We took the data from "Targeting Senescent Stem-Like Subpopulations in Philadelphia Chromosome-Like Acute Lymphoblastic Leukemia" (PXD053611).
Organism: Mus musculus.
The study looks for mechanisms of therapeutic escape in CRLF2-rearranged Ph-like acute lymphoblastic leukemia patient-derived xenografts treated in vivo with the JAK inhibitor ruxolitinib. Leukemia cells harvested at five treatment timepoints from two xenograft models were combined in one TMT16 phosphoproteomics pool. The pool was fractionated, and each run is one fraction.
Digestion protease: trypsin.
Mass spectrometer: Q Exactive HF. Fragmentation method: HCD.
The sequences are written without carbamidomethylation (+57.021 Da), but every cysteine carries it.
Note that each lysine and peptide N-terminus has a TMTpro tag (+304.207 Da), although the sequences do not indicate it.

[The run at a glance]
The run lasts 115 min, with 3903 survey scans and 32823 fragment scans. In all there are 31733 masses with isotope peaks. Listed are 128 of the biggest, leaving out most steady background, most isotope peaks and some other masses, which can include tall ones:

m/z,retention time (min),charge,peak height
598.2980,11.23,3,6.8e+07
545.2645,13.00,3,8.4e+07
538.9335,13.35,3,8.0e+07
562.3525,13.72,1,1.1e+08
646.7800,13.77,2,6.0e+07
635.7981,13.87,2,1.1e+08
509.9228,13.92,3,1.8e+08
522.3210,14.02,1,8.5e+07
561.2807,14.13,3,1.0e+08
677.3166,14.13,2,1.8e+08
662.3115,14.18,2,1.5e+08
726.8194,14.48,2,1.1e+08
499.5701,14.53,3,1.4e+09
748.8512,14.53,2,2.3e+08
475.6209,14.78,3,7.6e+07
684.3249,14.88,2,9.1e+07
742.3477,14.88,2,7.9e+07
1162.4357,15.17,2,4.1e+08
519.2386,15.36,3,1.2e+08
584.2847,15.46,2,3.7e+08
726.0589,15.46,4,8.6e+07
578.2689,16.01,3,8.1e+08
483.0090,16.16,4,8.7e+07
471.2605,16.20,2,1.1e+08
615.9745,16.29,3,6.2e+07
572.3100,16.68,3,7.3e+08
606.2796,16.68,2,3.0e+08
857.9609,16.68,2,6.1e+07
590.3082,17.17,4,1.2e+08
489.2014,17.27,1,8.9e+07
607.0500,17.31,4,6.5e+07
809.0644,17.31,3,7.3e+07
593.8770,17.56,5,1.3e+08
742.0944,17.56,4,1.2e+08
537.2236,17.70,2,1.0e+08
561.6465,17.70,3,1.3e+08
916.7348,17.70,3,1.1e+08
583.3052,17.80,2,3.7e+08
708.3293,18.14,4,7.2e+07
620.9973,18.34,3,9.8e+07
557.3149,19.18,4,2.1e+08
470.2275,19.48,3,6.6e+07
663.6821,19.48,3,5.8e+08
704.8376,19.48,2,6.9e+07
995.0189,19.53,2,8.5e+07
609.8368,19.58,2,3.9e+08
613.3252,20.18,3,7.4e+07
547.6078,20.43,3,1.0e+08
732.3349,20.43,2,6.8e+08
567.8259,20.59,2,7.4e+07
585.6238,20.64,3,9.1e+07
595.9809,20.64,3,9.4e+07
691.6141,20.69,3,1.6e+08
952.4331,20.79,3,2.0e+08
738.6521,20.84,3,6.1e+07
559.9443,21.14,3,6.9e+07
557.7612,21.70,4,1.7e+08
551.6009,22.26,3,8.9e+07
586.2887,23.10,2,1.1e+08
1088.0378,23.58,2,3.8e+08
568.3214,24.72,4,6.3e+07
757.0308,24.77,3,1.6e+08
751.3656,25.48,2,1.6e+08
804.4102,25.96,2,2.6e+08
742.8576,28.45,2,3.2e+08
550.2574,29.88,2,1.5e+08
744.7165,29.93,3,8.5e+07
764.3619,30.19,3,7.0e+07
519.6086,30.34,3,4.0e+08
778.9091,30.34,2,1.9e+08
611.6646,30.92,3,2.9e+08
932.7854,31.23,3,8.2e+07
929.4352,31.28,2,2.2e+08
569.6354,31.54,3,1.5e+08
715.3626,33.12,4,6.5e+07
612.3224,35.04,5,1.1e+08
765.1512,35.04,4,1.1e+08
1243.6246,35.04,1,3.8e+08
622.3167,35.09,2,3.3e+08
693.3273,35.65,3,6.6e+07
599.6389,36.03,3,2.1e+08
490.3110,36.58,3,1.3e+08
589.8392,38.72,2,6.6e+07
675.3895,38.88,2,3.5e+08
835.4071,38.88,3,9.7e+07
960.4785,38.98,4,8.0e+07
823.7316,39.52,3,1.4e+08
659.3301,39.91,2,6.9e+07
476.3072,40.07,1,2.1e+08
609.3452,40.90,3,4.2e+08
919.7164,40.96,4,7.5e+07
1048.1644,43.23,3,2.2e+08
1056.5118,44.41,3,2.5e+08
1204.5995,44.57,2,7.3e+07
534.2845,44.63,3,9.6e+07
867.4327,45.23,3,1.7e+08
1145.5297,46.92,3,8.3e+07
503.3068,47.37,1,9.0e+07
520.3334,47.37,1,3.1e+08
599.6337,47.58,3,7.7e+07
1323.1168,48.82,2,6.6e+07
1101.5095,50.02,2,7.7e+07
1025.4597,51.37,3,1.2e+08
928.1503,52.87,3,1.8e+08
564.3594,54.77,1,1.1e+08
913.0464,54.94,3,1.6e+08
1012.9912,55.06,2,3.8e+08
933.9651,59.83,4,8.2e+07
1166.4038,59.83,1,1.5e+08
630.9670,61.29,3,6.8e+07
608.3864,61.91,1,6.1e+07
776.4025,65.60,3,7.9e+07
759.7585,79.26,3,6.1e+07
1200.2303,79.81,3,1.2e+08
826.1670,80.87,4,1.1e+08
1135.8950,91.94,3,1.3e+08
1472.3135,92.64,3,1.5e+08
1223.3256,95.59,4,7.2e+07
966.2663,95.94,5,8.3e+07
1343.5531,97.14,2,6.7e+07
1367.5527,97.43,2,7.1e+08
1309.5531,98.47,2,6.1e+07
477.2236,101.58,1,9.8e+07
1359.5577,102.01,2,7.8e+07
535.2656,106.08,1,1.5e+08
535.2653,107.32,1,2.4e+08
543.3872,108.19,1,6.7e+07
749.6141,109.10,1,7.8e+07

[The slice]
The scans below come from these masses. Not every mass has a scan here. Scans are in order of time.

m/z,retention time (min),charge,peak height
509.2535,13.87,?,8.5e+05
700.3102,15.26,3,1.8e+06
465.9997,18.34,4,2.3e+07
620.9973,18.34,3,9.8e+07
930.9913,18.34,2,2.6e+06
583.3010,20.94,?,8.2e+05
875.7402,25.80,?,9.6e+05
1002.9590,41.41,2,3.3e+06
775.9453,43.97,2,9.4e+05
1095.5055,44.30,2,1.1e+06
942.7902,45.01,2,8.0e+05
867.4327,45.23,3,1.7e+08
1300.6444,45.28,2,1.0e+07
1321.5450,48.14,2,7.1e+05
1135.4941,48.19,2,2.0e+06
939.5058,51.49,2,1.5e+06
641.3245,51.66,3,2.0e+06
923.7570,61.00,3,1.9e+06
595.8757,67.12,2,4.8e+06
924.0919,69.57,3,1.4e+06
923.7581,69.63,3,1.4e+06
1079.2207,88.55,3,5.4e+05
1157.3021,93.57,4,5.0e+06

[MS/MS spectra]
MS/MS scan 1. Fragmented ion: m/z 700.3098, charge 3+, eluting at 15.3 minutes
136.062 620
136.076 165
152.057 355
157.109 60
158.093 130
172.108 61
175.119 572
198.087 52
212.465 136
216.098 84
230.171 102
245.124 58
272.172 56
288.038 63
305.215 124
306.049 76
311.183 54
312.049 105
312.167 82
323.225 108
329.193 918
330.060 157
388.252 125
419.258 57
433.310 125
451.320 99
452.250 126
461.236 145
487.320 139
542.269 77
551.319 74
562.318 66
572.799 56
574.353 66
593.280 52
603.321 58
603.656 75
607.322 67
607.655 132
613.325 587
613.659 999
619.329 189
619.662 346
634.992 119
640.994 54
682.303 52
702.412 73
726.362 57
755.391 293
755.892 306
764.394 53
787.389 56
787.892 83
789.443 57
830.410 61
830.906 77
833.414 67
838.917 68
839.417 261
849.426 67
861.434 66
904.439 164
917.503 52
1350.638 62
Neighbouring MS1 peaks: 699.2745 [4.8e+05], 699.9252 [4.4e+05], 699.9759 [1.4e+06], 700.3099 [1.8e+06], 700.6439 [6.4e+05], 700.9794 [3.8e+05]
Peak assignments:
157.109	y1-H2O
158.093	y1-NH3
175.119	y1
305.215	whole tag
311.183	y3-H2O
312.167	y3-NH3
329.193	y3
452.250	b1
487.320	b2-CH4SO
542.269	y6-H3PO4
551.319	b2
682.303	y13-NH3²⁺
Sequence: M(+15.99)VS(+79.97)QSQPGSRSGS(+79.97)PGR with an M+1 precursor
Match confidence: less likely, 20%
Not ruled out: M(+15.99)VSQSQPGS(+79.97)RSGS(+79.97)PGR with an M+1 precursor [less likely, 15%]; M(+15.99)VSQS(+79.97)QPGSRSGS(+79.97)PGR with an M+1 precursor [less likely, 10%]
These differ only in where the modification sits.

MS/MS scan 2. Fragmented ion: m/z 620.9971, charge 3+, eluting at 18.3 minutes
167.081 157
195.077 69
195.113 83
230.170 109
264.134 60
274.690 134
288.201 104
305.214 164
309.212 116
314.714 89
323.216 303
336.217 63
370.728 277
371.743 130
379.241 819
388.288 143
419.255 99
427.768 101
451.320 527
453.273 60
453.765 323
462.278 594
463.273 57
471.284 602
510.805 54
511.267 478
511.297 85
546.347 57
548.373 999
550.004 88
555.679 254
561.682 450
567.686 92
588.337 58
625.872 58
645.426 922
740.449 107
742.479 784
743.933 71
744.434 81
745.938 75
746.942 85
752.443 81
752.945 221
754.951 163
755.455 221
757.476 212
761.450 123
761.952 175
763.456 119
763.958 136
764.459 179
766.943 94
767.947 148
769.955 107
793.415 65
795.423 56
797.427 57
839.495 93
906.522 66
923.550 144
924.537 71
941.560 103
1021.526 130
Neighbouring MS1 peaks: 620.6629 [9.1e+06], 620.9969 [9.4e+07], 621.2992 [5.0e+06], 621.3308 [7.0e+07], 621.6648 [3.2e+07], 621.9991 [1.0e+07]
Peak assignments:
195.113	internal PP
274.690	y2²⁺
305.214	whole tag
309.212	b2²⁺
323.216	y3²⁺
336.217	b3-NH3²⁺
371.743	y4²⁺
379.241	b4-H3PO4²⁺
427.768	b5-H3PO4²⁺
451.320	y1
511.267	b6-H3PO4²⁺
548.373	y2
588.337	parent-H3PO4³⁺
645.426	y3
742.479	y4
757.476	b4-H3PO4
1021.526	b6-H3PO4
Sequence: RRAS(+79.97)PS(+79.97)PPPK
Match confidence: almost certain, 99%

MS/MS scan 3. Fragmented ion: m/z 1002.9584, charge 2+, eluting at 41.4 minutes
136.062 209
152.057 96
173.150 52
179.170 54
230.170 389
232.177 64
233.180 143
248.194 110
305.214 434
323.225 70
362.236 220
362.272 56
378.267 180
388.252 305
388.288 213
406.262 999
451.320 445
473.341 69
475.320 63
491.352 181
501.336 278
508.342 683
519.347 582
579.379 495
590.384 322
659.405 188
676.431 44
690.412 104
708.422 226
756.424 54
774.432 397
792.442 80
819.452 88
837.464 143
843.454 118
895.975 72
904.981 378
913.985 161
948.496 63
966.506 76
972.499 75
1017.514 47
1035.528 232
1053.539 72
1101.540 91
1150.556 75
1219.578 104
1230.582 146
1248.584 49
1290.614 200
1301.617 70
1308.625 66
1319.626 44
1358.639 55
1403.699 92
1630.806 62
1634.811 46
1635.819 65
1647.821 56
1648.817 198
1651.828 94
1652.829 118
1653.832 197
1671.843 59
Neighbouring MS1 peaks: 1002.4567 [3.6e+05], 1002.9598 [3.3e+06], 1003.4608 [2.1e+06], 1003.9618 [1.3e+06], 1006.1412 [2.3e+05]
Peak assignments: nothing assigned
Sequence: none found

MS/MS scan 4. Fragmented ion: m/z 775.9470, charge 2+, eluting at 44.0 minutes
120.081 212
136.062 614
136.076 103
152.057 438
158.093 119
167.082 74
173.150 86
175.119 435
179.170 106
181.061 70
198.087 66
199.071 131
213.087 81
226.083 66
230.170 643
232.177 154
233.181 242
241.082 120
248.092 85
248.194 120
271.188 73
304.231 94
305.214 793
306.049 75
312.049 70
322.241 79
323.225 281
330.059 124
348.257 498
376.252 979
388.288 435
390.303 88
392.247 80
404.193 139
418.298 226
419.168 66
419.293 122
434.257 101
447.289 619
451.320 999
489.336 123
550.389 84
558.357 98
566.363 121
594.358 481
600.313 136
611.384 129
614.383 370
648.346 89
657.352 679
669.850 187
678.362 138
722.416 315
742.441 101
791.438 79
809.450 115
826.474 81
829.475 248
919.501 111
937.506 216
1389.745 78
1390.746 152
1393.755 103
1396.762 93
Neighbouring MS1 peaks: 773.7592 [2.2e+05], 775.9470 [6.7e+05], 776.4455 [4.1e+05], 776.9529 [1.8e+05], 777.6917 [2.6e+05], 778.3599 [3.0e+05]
Peak assignments:
120.081	imm. F
136.076	imm. Y
305.214	whole tag
348.257	a1
376.252	b1
419.293	a2
447.289	b2
451.320	y1
566.363	a3
594.358	b3
614.383	y2
722.416	b4
742.441	y3
791.438	b5-H2O
809.450	b5
829.475	y4
919.501	b6-H2O
937.506	b6
Sequence: AAFQSQYK
Match confidence: almost certain, 99%

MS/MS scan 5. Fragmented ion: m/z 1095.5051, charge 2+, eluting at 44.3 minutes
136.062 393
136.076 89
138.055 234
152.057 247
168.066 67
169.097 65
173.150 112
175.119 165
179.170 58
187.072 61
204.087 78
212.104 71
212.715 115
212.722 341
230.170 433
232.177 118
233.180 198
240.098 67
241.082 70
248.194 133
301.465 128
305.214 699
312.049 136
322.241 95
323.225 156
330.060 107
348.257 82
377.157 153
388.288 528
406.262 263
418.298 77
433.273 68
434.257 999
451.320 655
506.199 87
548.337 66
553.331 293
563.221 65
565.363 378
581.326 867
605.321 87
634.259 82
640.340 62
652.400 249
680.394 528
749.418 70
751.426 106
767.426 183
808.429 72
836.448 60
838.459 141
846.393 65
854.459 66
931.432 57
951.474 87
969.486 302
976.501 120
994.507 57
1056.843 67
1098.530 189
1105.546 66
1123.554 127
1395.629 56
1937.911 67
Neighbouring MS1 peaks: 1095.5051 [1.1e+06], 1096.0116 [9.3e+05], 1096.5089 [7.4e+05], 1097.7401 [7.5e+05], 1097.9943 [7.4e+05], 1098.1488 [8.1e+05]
Peak assignments:
187.072	internal GE
305.214	whole tag
406.262	a1
434.257	b1
451.320	y1
548.337	y2-NH3
553.331	a2
565.363	y2
581.326	b2
652.400	a3
680.394	b3
749.418	b4-H2O
751.426	y4
767.426	b4
836.448	b5-H2O
838.459	y5
854.459	b5
951.474	b6-H2O
969.486	b6
994.507	y7-H3PO4
1098.530	b7
1123.554	y8-H3PO4
Sequence: EFVSSDESS(+79.97)SGENK
Match confidence: about even, 60%
Not ruled out: EFVSSDES(+79.97)SSGENK [about even, 40%]
These differ only in where the modification sits.

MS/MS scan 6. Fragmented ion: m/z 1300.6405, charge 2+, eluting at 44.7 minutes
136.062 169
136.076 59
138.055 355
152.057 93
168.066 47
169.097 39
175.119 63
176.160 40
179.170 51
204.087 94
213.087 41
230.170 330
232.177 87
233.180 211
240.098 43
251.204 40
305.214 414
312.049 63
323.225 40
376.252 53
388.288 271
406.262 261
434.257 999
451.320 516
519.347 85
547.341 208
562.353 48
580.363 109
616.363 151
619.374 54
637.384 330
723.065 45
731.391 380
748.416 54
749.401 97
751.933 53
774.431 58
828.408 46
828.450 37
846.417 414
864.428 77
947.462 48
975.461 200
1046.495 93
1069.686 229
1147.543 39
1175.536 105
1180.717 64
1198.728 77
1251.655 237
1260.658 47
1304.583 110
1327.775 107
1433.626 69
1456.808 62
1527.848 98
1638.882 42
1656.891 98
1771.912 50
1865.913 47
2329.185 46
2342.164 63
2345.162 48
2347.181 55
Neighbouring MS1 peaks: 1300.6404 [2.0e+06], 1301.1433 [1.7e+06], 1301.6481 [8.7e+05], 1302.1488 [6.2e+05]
Peak assignments:
305.214	whole tag
406.262	a1
434.257	b1
451.320	y1
519.347	a2
547.341	b2
562.353	y2-H2O
580.363	y2
616.363	b3-H3PO4
619.374	y3-H2O
637.384	y3
731.391	b4-H3PO4
748.416	internal EEKG
846.417	b5-H3PO4
975.461	b6-H3PO4
1046.495	b7-H3PO4
1069.686	y4
1175.536	b8-H3PO4
1180.717	y5-H2O
1198.728	y5
1251.655	parent-H3PO4²⁺
1304.583	b9-H3PO4
1327.775	y6
1433.626	b10-H3PO4
1456.808	y7
1527.848	y8
1638.882	y9-H2O
1656.891	y9
1771.912	y10
1865.913	b11-H3PO4
Sequence: EIS(+79.97)DDEAEEEKGEK
Match confidence: almost certain, 99%

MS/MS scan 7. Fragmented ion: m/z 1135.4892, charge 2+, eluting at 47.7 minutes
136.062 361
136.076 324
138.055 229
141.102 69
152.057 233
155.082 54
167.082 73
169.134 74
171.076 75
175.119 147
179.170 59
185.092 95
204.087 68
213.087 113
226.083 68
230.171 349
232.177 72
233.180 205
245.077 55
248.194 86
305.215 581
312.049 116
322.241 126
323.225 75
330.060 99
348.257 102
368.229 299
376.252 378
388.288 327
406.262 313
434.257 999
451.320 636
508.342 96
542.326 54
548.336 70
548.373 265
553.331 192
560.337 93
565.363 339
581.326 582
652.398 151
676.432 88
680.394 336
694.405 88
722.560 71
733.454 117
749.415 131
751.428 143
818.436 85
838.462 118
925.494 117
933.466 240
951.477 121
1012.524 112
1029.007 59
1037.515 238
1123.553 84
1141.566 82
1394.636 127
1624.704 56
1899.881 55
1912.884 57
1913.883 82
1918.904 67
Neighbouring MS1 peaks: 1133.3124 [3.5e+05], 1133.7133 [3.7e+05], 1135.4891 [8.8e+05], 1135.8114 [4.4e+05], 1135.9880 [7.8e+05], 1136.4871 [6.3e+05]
Peak assignments:
305.215	whole tag
406.262	a1
434.257	b1
451.320	y1
548.336	y2-NH3
553.331	a2
565.363	y2
581.326	b2
652.398	a3
680.394	b3
694.405	y3
749.415	b4-H3PO4
751.428	y4
838.462	y5
925.494	y6
1012.524	y7
1123.553	y8-H2O
1141.566	y8
Sequence: EFVS(+79.97)S(+79.97)DESSSGENK
Match confidence: highly likely, 90%

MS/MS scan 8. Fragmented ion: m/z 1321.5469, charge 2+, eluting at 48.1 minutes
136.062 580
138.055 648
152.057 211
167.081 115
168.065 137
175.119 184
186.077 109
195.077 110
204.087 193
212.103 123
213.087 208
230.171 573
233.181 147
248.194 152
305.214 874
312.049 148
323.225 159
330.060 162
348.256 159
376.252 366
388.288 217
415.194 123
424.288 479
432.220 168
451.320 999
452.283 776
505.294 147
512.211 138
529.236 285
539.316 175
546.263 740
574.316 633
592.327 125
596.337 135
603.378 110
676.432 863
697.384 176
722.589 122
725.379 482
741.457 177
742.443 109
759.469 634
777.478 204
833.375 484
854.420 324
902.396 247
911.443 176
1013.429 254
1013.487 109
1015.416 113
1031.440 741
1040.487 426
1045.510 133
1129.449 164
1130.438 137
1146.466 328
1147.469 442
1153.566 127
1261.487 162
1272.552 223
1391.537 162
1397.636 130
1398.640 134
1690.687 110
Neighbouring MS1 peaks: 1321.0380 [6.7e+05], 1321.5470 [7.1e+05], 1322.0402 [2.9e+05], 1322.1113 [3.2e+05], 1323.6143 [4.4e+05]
Peak assignments:
305.214	whole tag
415.194	y3-H2O
424.288	a1
452.283	b1
529.236	y4-H2O
539.316	b2
596.337	b3
697.384	a4
725.379	b4
854.420	b5
911.443	b6
1040.487	b7
1153.566	b8
1272.552	parent-H3PO4²⁺
1397.636	b10
1398.640	b10 M+1
Sequence: FSGEEGEIEDDES(+79.97)GTENREE
Match confidence: about even, 50%
Not ruled out: FSGEEGEIEDDESGT(+79.97)ENREE [less likely, 25%]
These differ only in where the modification sits.

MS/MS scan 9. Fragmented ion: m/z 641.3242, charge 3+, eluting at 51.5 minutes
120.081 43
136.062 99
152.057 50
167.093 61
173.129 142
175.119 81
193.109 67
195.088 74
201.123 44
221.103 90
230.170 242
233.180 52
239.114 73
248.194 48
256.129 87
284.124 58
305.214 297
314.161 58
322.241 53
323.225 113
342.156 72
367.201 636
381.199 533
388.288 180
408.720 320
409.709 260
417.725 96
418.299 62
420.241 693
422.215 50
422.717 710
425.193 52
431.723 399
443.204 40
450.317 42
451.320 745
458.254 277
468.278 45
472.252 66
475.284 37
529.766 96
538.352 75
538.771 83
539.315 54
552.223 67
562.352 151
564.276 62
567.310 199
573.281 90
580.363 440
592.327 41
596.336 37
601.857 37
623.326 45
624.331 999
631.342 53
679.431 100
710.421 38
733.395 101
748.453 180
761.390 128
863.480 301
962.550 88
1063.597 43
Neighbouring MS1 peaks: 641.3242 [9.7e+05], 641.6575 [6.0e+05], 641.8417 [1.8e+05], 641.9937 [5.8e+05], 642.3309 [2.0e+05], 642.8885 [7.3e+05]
Peak assignments:
120.081	imm. F
167.093	internal GH-CO
173.129	internal TV-CO
195.088	internal GH
201.123	internal TV
221.103	internal HT-H2O
239.114	internal HT
305.214	whole tag
342.156	internal FGH
381.199	b4²⁺
420.241	b1
422.717	b5-H2O²⁺
431.723	b5²⁺
443.204	internal FGHT
451.320	y1
472.252	b6-H2O²⁺
529.766	b7-H2O²⁺
538.771	b7²⁺
539.315	a2
562.352	y2-H2O
567.310	b2
573.281	b8-H3PO4²⁺
580.363	y2
596.336	a3
624.331	b3
679.431	y3
733.395	a4
748.453	y4-H3PO4
761.390	b4
863.480	y5-H3PO4
962.550	y6-H3PO4
1063.597	y7-H3PO4
Sequence: DFGHTVDS(+79.97)VEK
Match confidence: highly likely, 95%

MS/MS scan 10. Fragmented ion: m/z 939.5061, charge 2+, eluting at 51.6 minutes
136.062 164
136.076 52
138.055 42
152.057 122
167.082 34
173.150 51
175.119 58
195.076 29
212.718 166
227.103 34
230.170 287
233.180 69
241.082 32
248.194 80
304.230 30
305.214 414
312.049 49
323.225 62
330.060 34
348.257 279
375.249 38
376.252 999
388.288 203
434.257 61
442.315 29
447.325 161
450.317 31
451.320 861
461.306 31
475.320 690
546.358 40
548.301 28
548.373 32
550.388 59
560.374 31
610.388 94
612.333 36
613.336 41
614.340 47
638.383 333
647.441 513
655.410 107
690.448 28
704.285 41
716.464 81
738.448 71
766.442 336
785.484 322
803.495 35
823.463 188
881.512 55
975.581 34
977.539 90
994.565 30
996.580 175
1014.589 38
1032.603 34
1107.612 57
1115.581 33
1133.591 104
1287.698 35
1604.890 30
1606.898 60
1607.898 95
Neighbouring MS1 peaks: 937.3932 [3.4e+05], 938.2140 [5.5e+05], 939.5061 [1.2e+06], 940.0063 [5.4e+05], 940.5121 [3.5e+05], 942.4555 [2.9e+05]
Peak assignments:
136.076	imm. Y
305.214	whole tag
348.257	a1
376.252	b1
447.325	a2
451.320	y1
475.320	b2
550.388	y2
610.388	a3
638.383	b3
647.441	y3
716.464	y4-H3PO4
738.448	a4
766.442	b4
803.495	y5-H3PO4
823.463	b5
977.539	b7
1014.589	y8-H3PO4
1133.591	b9-H3PO4
Sequence: AVYQGPGSS(+79.97)PVK
Match confidence: highly likely, 95%

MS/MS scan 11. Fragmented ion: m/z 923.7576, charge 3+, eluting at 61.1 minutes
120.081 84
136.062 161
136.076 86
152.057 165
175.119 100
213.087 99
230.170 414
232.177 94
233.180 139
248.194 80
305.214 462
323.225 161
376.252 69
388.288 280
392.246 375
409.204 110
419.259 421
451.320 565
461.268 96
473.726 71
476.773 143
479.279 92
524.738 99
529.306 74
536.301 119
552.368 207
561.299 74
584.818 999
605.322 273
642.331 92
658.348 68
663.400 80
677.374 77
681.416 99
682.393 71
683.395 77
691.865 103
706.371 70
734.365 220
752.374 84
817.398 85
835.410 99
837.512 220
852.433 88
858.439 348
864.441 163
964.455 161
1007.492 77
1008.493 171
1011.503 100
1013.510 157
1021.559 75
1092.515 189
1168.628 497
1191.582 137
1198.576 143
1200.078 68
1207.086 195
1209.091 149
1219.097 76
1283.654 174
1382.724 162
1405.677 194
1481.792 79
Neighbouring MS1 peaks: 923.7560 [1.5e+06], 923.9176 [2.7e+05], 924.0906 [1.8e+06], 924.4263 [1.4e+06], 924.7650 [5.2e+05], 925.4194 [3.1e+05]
Peak assignments:
120.081	imm. F
305.214	whole tag
392.246	b1
419.259	y4²⁺
451.320	y1
461.268	b2-H2O
476.773	y5²⁺
479.279	b2
536.301	b3
552.368	y2
584.818	y7-H3PO4²⁺
605.322	b4-H2O
642.331	y8-H3PO4²⁺
663.400	y3-H2O
681.416	y3
691.865	y9-H3PO4²⁺
734.365	b5-H2O
752.374	b5
835.410	b6-H3PO4
837.512	y4
964.455	b7-H3PO4
1021.559	y6-H3PO4
1092.515	b8-H3PO4
1168.628	y7-H3PO4
1191.582	b9-H3PO4
1283.654	y8-H3PO4
1382.724	y9-H3PO4
1405.677	b11-H3PO4
1481.792	y10-H3PO4
Sequence: SSGSET(+79.97)EQVVDFS(+79.97)DRETK
Match confidence: more likely than not, 75%
Not ruled out: SSGS(+79.97)ETEQVVDFS(+79.97)DRETK [less likely, 20%]
These differ only in where the modification sits.

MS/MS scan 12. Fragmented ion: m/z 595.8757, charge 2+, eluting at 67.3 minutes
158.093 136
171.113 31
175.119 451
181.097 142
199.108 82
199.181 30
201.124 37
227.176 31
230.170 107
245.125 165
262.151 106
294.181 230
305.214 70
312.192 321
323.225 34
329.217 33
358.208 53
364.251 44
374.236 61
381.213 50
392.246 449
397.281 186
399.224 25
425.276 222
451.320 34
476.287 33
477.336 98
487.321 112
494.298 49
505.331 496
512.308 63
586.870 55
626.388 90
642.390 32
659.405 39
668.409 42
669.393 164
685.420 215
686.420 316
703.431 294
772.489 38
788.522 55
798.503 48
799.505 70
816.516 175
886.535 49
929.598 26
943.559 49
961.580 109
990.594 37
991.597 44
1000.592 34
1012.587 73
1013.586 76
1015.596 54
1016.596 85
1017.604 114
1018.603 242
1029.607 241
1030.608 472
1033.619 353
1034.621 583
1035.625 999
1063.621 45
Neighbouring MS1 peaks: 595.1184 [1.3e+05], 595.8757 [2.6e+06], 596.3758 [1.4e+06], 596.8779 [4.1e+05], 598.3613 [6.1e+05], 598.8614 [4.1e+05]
Peak assignments:
158.093	y1-NH3
175.119	y1
245.125	y2-NH3
262.151	y2
294.181	internal IPT-H2O
305.214	whole tag
312.192	internal IPT
358.208	y3-NH3
364.251	a1
392.246	b1
425.276	internal IPTL
477.336	a2
487.321	b2-H2O
505.331	b2
512.308	internal PTLIS
586.870	parent-H2O²⁺
668.409	y6-H2O
669.393	y6-NH3
685.420	b4-H2O
686.420	y6
703.431	b4
788.522	a5
798.503	b5-H2O
799.505	y7
816.516	b5
929.598	b6
Sequence: SIPTLISR
Match confidence: almost certain, 99%

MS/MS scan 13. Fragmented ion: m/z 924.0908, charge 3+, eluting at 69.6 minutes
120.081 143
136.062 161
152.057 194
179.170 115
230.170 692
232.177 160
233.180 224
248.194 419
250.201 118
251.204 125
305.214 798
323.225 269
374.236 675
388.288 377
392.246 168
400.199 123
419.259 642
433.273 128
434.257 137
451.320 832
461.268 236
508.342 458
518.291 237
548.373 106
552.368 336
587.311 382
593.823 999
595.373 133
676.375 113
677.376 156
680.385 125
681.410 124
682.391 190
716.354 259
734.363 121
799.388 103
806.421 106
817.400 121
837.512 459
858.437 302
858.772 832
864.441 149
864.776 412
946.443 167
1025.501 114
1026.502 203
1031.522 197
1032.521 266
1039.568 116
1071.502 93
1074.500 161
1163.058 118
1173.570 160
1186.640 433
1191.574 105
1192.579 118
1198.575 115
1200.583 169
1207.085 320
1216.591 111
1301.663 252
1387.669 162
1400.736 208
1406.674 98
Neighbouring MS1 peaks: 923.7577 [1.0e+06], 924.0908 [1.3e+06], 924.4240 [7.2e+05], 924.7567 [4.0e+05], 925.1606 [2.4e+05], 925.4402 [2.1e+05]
Peak assignments:
120.081	imm. F
305.214	whole tag
392.246	b1
419.259	y4²⁺
451.320	y1
461.268	b2-H3PO4
518.291	b3-H3PO4
552.368	y2
593.823	y7²⁺
681.410	y3
734.363	b5-H3PO4
837.512	y4
1039.568	y6
1186.640	y7
1301.663	y8
1400.736	y9
Sequence: SS(+79.97)GSET(+79.97)EQVVDFSDRETK with an M+1 precursor
Match confidence: about even, 55%
Not ruled out: S(+79.97)SGSET(+79.97)EQVVDFSDRETK with an M+1 precursor [less likely, 20%]; SSGS(+79.97)ET(+79.97)EQVVDFSDRETK with an M+1 precursor [less likely, 20%]; SS(+79.97)GS(+79.97)ETEQVVDFSDRETK with an M+1 precursor [less likely, 5%]
These differ only in where the modification sits.

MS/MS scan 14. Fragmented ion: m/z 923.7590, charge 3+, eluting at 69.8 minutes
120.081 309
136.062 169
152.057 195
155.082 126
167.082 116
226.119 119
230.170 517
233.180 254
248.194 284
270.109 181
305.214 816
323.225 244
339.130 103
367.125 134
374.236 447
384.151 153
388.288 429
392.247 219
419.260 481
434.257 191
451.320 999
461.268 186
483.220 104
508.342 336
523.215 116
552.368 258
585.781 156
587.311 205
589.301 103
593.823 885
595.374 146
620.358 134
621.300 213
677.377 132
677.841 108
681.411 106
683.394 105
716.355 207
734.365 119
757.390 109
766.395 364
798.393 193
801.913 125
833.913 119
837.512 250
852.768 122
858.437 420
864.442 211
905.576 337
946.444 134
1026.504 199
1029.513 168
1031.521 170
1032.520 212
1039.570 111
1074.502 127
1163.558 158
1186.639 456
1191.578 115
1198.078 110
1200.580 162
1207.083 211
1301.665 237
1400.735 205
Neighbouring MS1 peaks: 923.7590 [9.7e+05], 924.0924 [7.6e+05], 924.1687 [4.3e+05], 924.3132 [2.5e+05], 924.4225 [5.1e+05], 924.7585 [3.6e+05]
Peak assignments:
120.081	imm. F
305.214	whole tag
392.247	b1
419.260	y4²⁺
451.320	y1
461.268	b2-H3PO4
552.368	y2
593.823	y7²⁺
681.411	y3
734.365	b5-H3PO4
837.512	y4
1039.570	y6
1186.639	y7
1301.665	y8
1400.735	y9
Sequence: SS(+79.97)GSET(+79.97)EQVVDFSDRETK
Match confidence: about even, 45%
Not ruled out: SSGS(+79.97)ET(+79.97)EQVVDFSDRETK [less likely, 30%]; S(+79.97)SGSET(+79.97)EQVVDFSDRETK [less likely, 20%]
These differ only in where the modification sits.

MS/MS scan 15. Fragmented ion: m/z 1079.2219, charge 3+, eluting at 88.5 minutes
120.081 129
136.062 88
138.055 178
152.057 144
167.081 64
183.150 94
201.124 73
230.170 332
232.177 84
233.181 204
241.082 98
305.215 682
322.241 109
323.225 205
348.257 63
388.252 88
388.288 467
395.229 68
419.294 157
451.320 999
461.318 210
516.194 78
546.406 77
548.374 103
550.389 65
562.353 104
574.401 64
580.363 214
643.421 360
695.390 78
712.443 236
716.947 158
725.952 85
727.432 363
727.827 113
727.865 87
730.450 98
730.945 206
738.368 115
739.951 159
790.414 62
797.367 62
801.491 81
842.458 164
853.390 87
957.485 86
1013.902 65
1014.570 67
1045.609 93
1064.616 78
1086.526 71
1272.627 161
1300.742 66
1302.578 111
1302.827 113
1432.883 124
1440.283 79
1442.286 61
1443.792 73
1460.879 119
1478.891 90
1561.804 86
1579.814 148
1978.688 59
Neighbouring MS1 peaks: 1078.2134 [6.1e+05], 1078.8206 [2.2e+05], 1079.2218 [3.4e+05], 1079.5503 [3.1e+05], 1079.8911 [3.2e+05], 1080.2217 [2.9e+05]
Peak assignments:
120.081	imm. F
305.215	whole tag
395.229	internal PPLS
451.320	y1
461.318	b1
546.406	a2
562.353	y2-H2O
574.401	b2
580.363	y2
643.421	b3-H3PO4
727.432	y3
730.450	b4-H3PO4
790.414	y11²⁺
801.491	b5-H3PO4
842.458	y4
957.485	y5
1086.526	y6
1272.627	y8
1561.804	y11-H2O
1579.814	y11
Sequence: RLS(+79.97)SAS(+79.97)TGKPPLSVEDDFEK
Match confidence: less likely, 30%
Not ruled out: RLS(+79.97)SAST(+79.97)GKPPLSVEDDFEK [less likely, 20%]; RLSS(+79.97)AS(+79.97)TGKPPLSVEDDFEK [less likely, 15%]; RLSS(+79.97)AST(+79.97)GKPPLSVEDDFEK [less likely, 10%]
These differ only in where the modification sits.

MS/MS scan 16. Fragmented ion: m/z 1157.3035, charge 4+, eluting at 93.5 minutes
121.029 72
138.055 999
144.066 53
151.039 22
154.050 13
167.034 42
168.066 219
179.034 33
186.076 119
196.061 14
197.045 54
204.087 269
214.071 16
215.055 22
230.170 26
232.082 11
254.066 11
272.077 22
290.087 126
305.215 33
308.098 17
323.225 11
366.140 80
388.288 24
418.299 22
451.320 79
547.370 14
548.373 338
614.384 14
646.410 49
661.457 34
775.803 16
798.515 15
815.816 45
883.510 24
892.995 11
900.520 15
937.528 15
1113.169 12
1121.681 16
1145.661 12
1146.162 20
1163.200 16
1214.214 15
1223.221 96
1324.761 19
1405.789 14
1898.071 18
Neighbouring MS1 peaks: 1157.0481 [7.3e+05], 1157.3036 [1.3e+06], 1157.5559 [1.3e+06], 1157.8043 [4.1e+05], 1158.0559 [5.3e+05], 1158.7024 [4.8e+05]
Peak assignments:
138.055	HexNAc fragment
144.066	HexNAc fragment
168.066	HexNAc-2H2O
186.076	HexNAc-H2O
204.087	HexNAc
305.215	whole tag
366.140	HexHexNAc
418.299	b1
451.320	y1
548.373	y2
646.410	b3
661.457	y3
798.515	y4
815.816	Y1³⁺
883.510	Y2³⁺
937.528	Y3³⁺
1121.681	Y0²⁺
1223.221	Y1²⁺
1324.761	Y2²⁺
1405.789	Y3²⁺
Sequence: LLDLSRNNLTHLPK with an N-glycan of about 2384 Da, composition not settled
Match confidence: highly likely, 90%

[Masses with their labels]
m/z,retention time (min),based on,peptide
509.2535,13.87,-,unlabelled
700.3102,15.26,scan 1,M(+15.99)VS(+79.97)QSQPGSRSGS(+79.97)PGR with an M+1 precursor (only a guess)
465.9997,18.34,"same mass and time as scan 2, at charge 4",RRAS(+79.97)PS(+79.97)PPPK
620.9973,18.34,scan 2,RRAS(+79.97)PS(+79.97)PPPK
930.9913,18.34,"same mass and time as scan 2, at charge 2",RRAS(+79.97)PS(+79.97)PPPK
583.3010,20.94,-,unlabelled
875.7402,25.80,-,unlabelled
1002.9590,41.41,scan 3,unlabelled
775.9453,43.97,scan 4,AAFQSQYK
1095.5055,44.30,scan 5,EFVSSDESS(+79.97)SGENK (site uncertain)
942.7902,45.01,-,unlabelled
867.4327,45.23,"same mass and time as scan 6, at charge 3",EIS(+79.97)DDEAEEEKGEK
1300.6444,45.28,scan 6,EIS(+79.97)DDEAEEEKGEK
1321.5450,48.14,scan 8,FSGEEGEIEDDES(+79.97)GTENREE (uncertain)
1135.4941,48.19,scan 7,EFVS(+79.97)S(+79.97)DESSSGENK
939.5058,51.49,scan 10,AVYQGPGSS(+79.97)PVK
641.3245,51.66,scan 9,DFGHTVDS(+79.97)VEK
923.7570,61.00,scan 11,SSGSET(+79.97)EQVVDFS(+79.97)DRETK (site uncertain)
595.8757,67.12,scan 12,SIPTLISR
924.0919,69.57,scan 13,SS(+79.97)GSET(+79.97)EQVVDFSDRETK with an M+1 precursor (site uncertain)
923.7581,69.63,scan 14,SS(+79.97)GSET(+79.97)EQVVDFSDRETK (site uncertain)
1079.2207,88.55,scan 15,RLS(+79.97)SAS(+79.97)TGKPPLSVEDDFEK (only a guess)
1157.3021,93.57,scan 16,LLDLSRNNLTHLPK carrying about 2384 Da of N-glycan of unsettled composition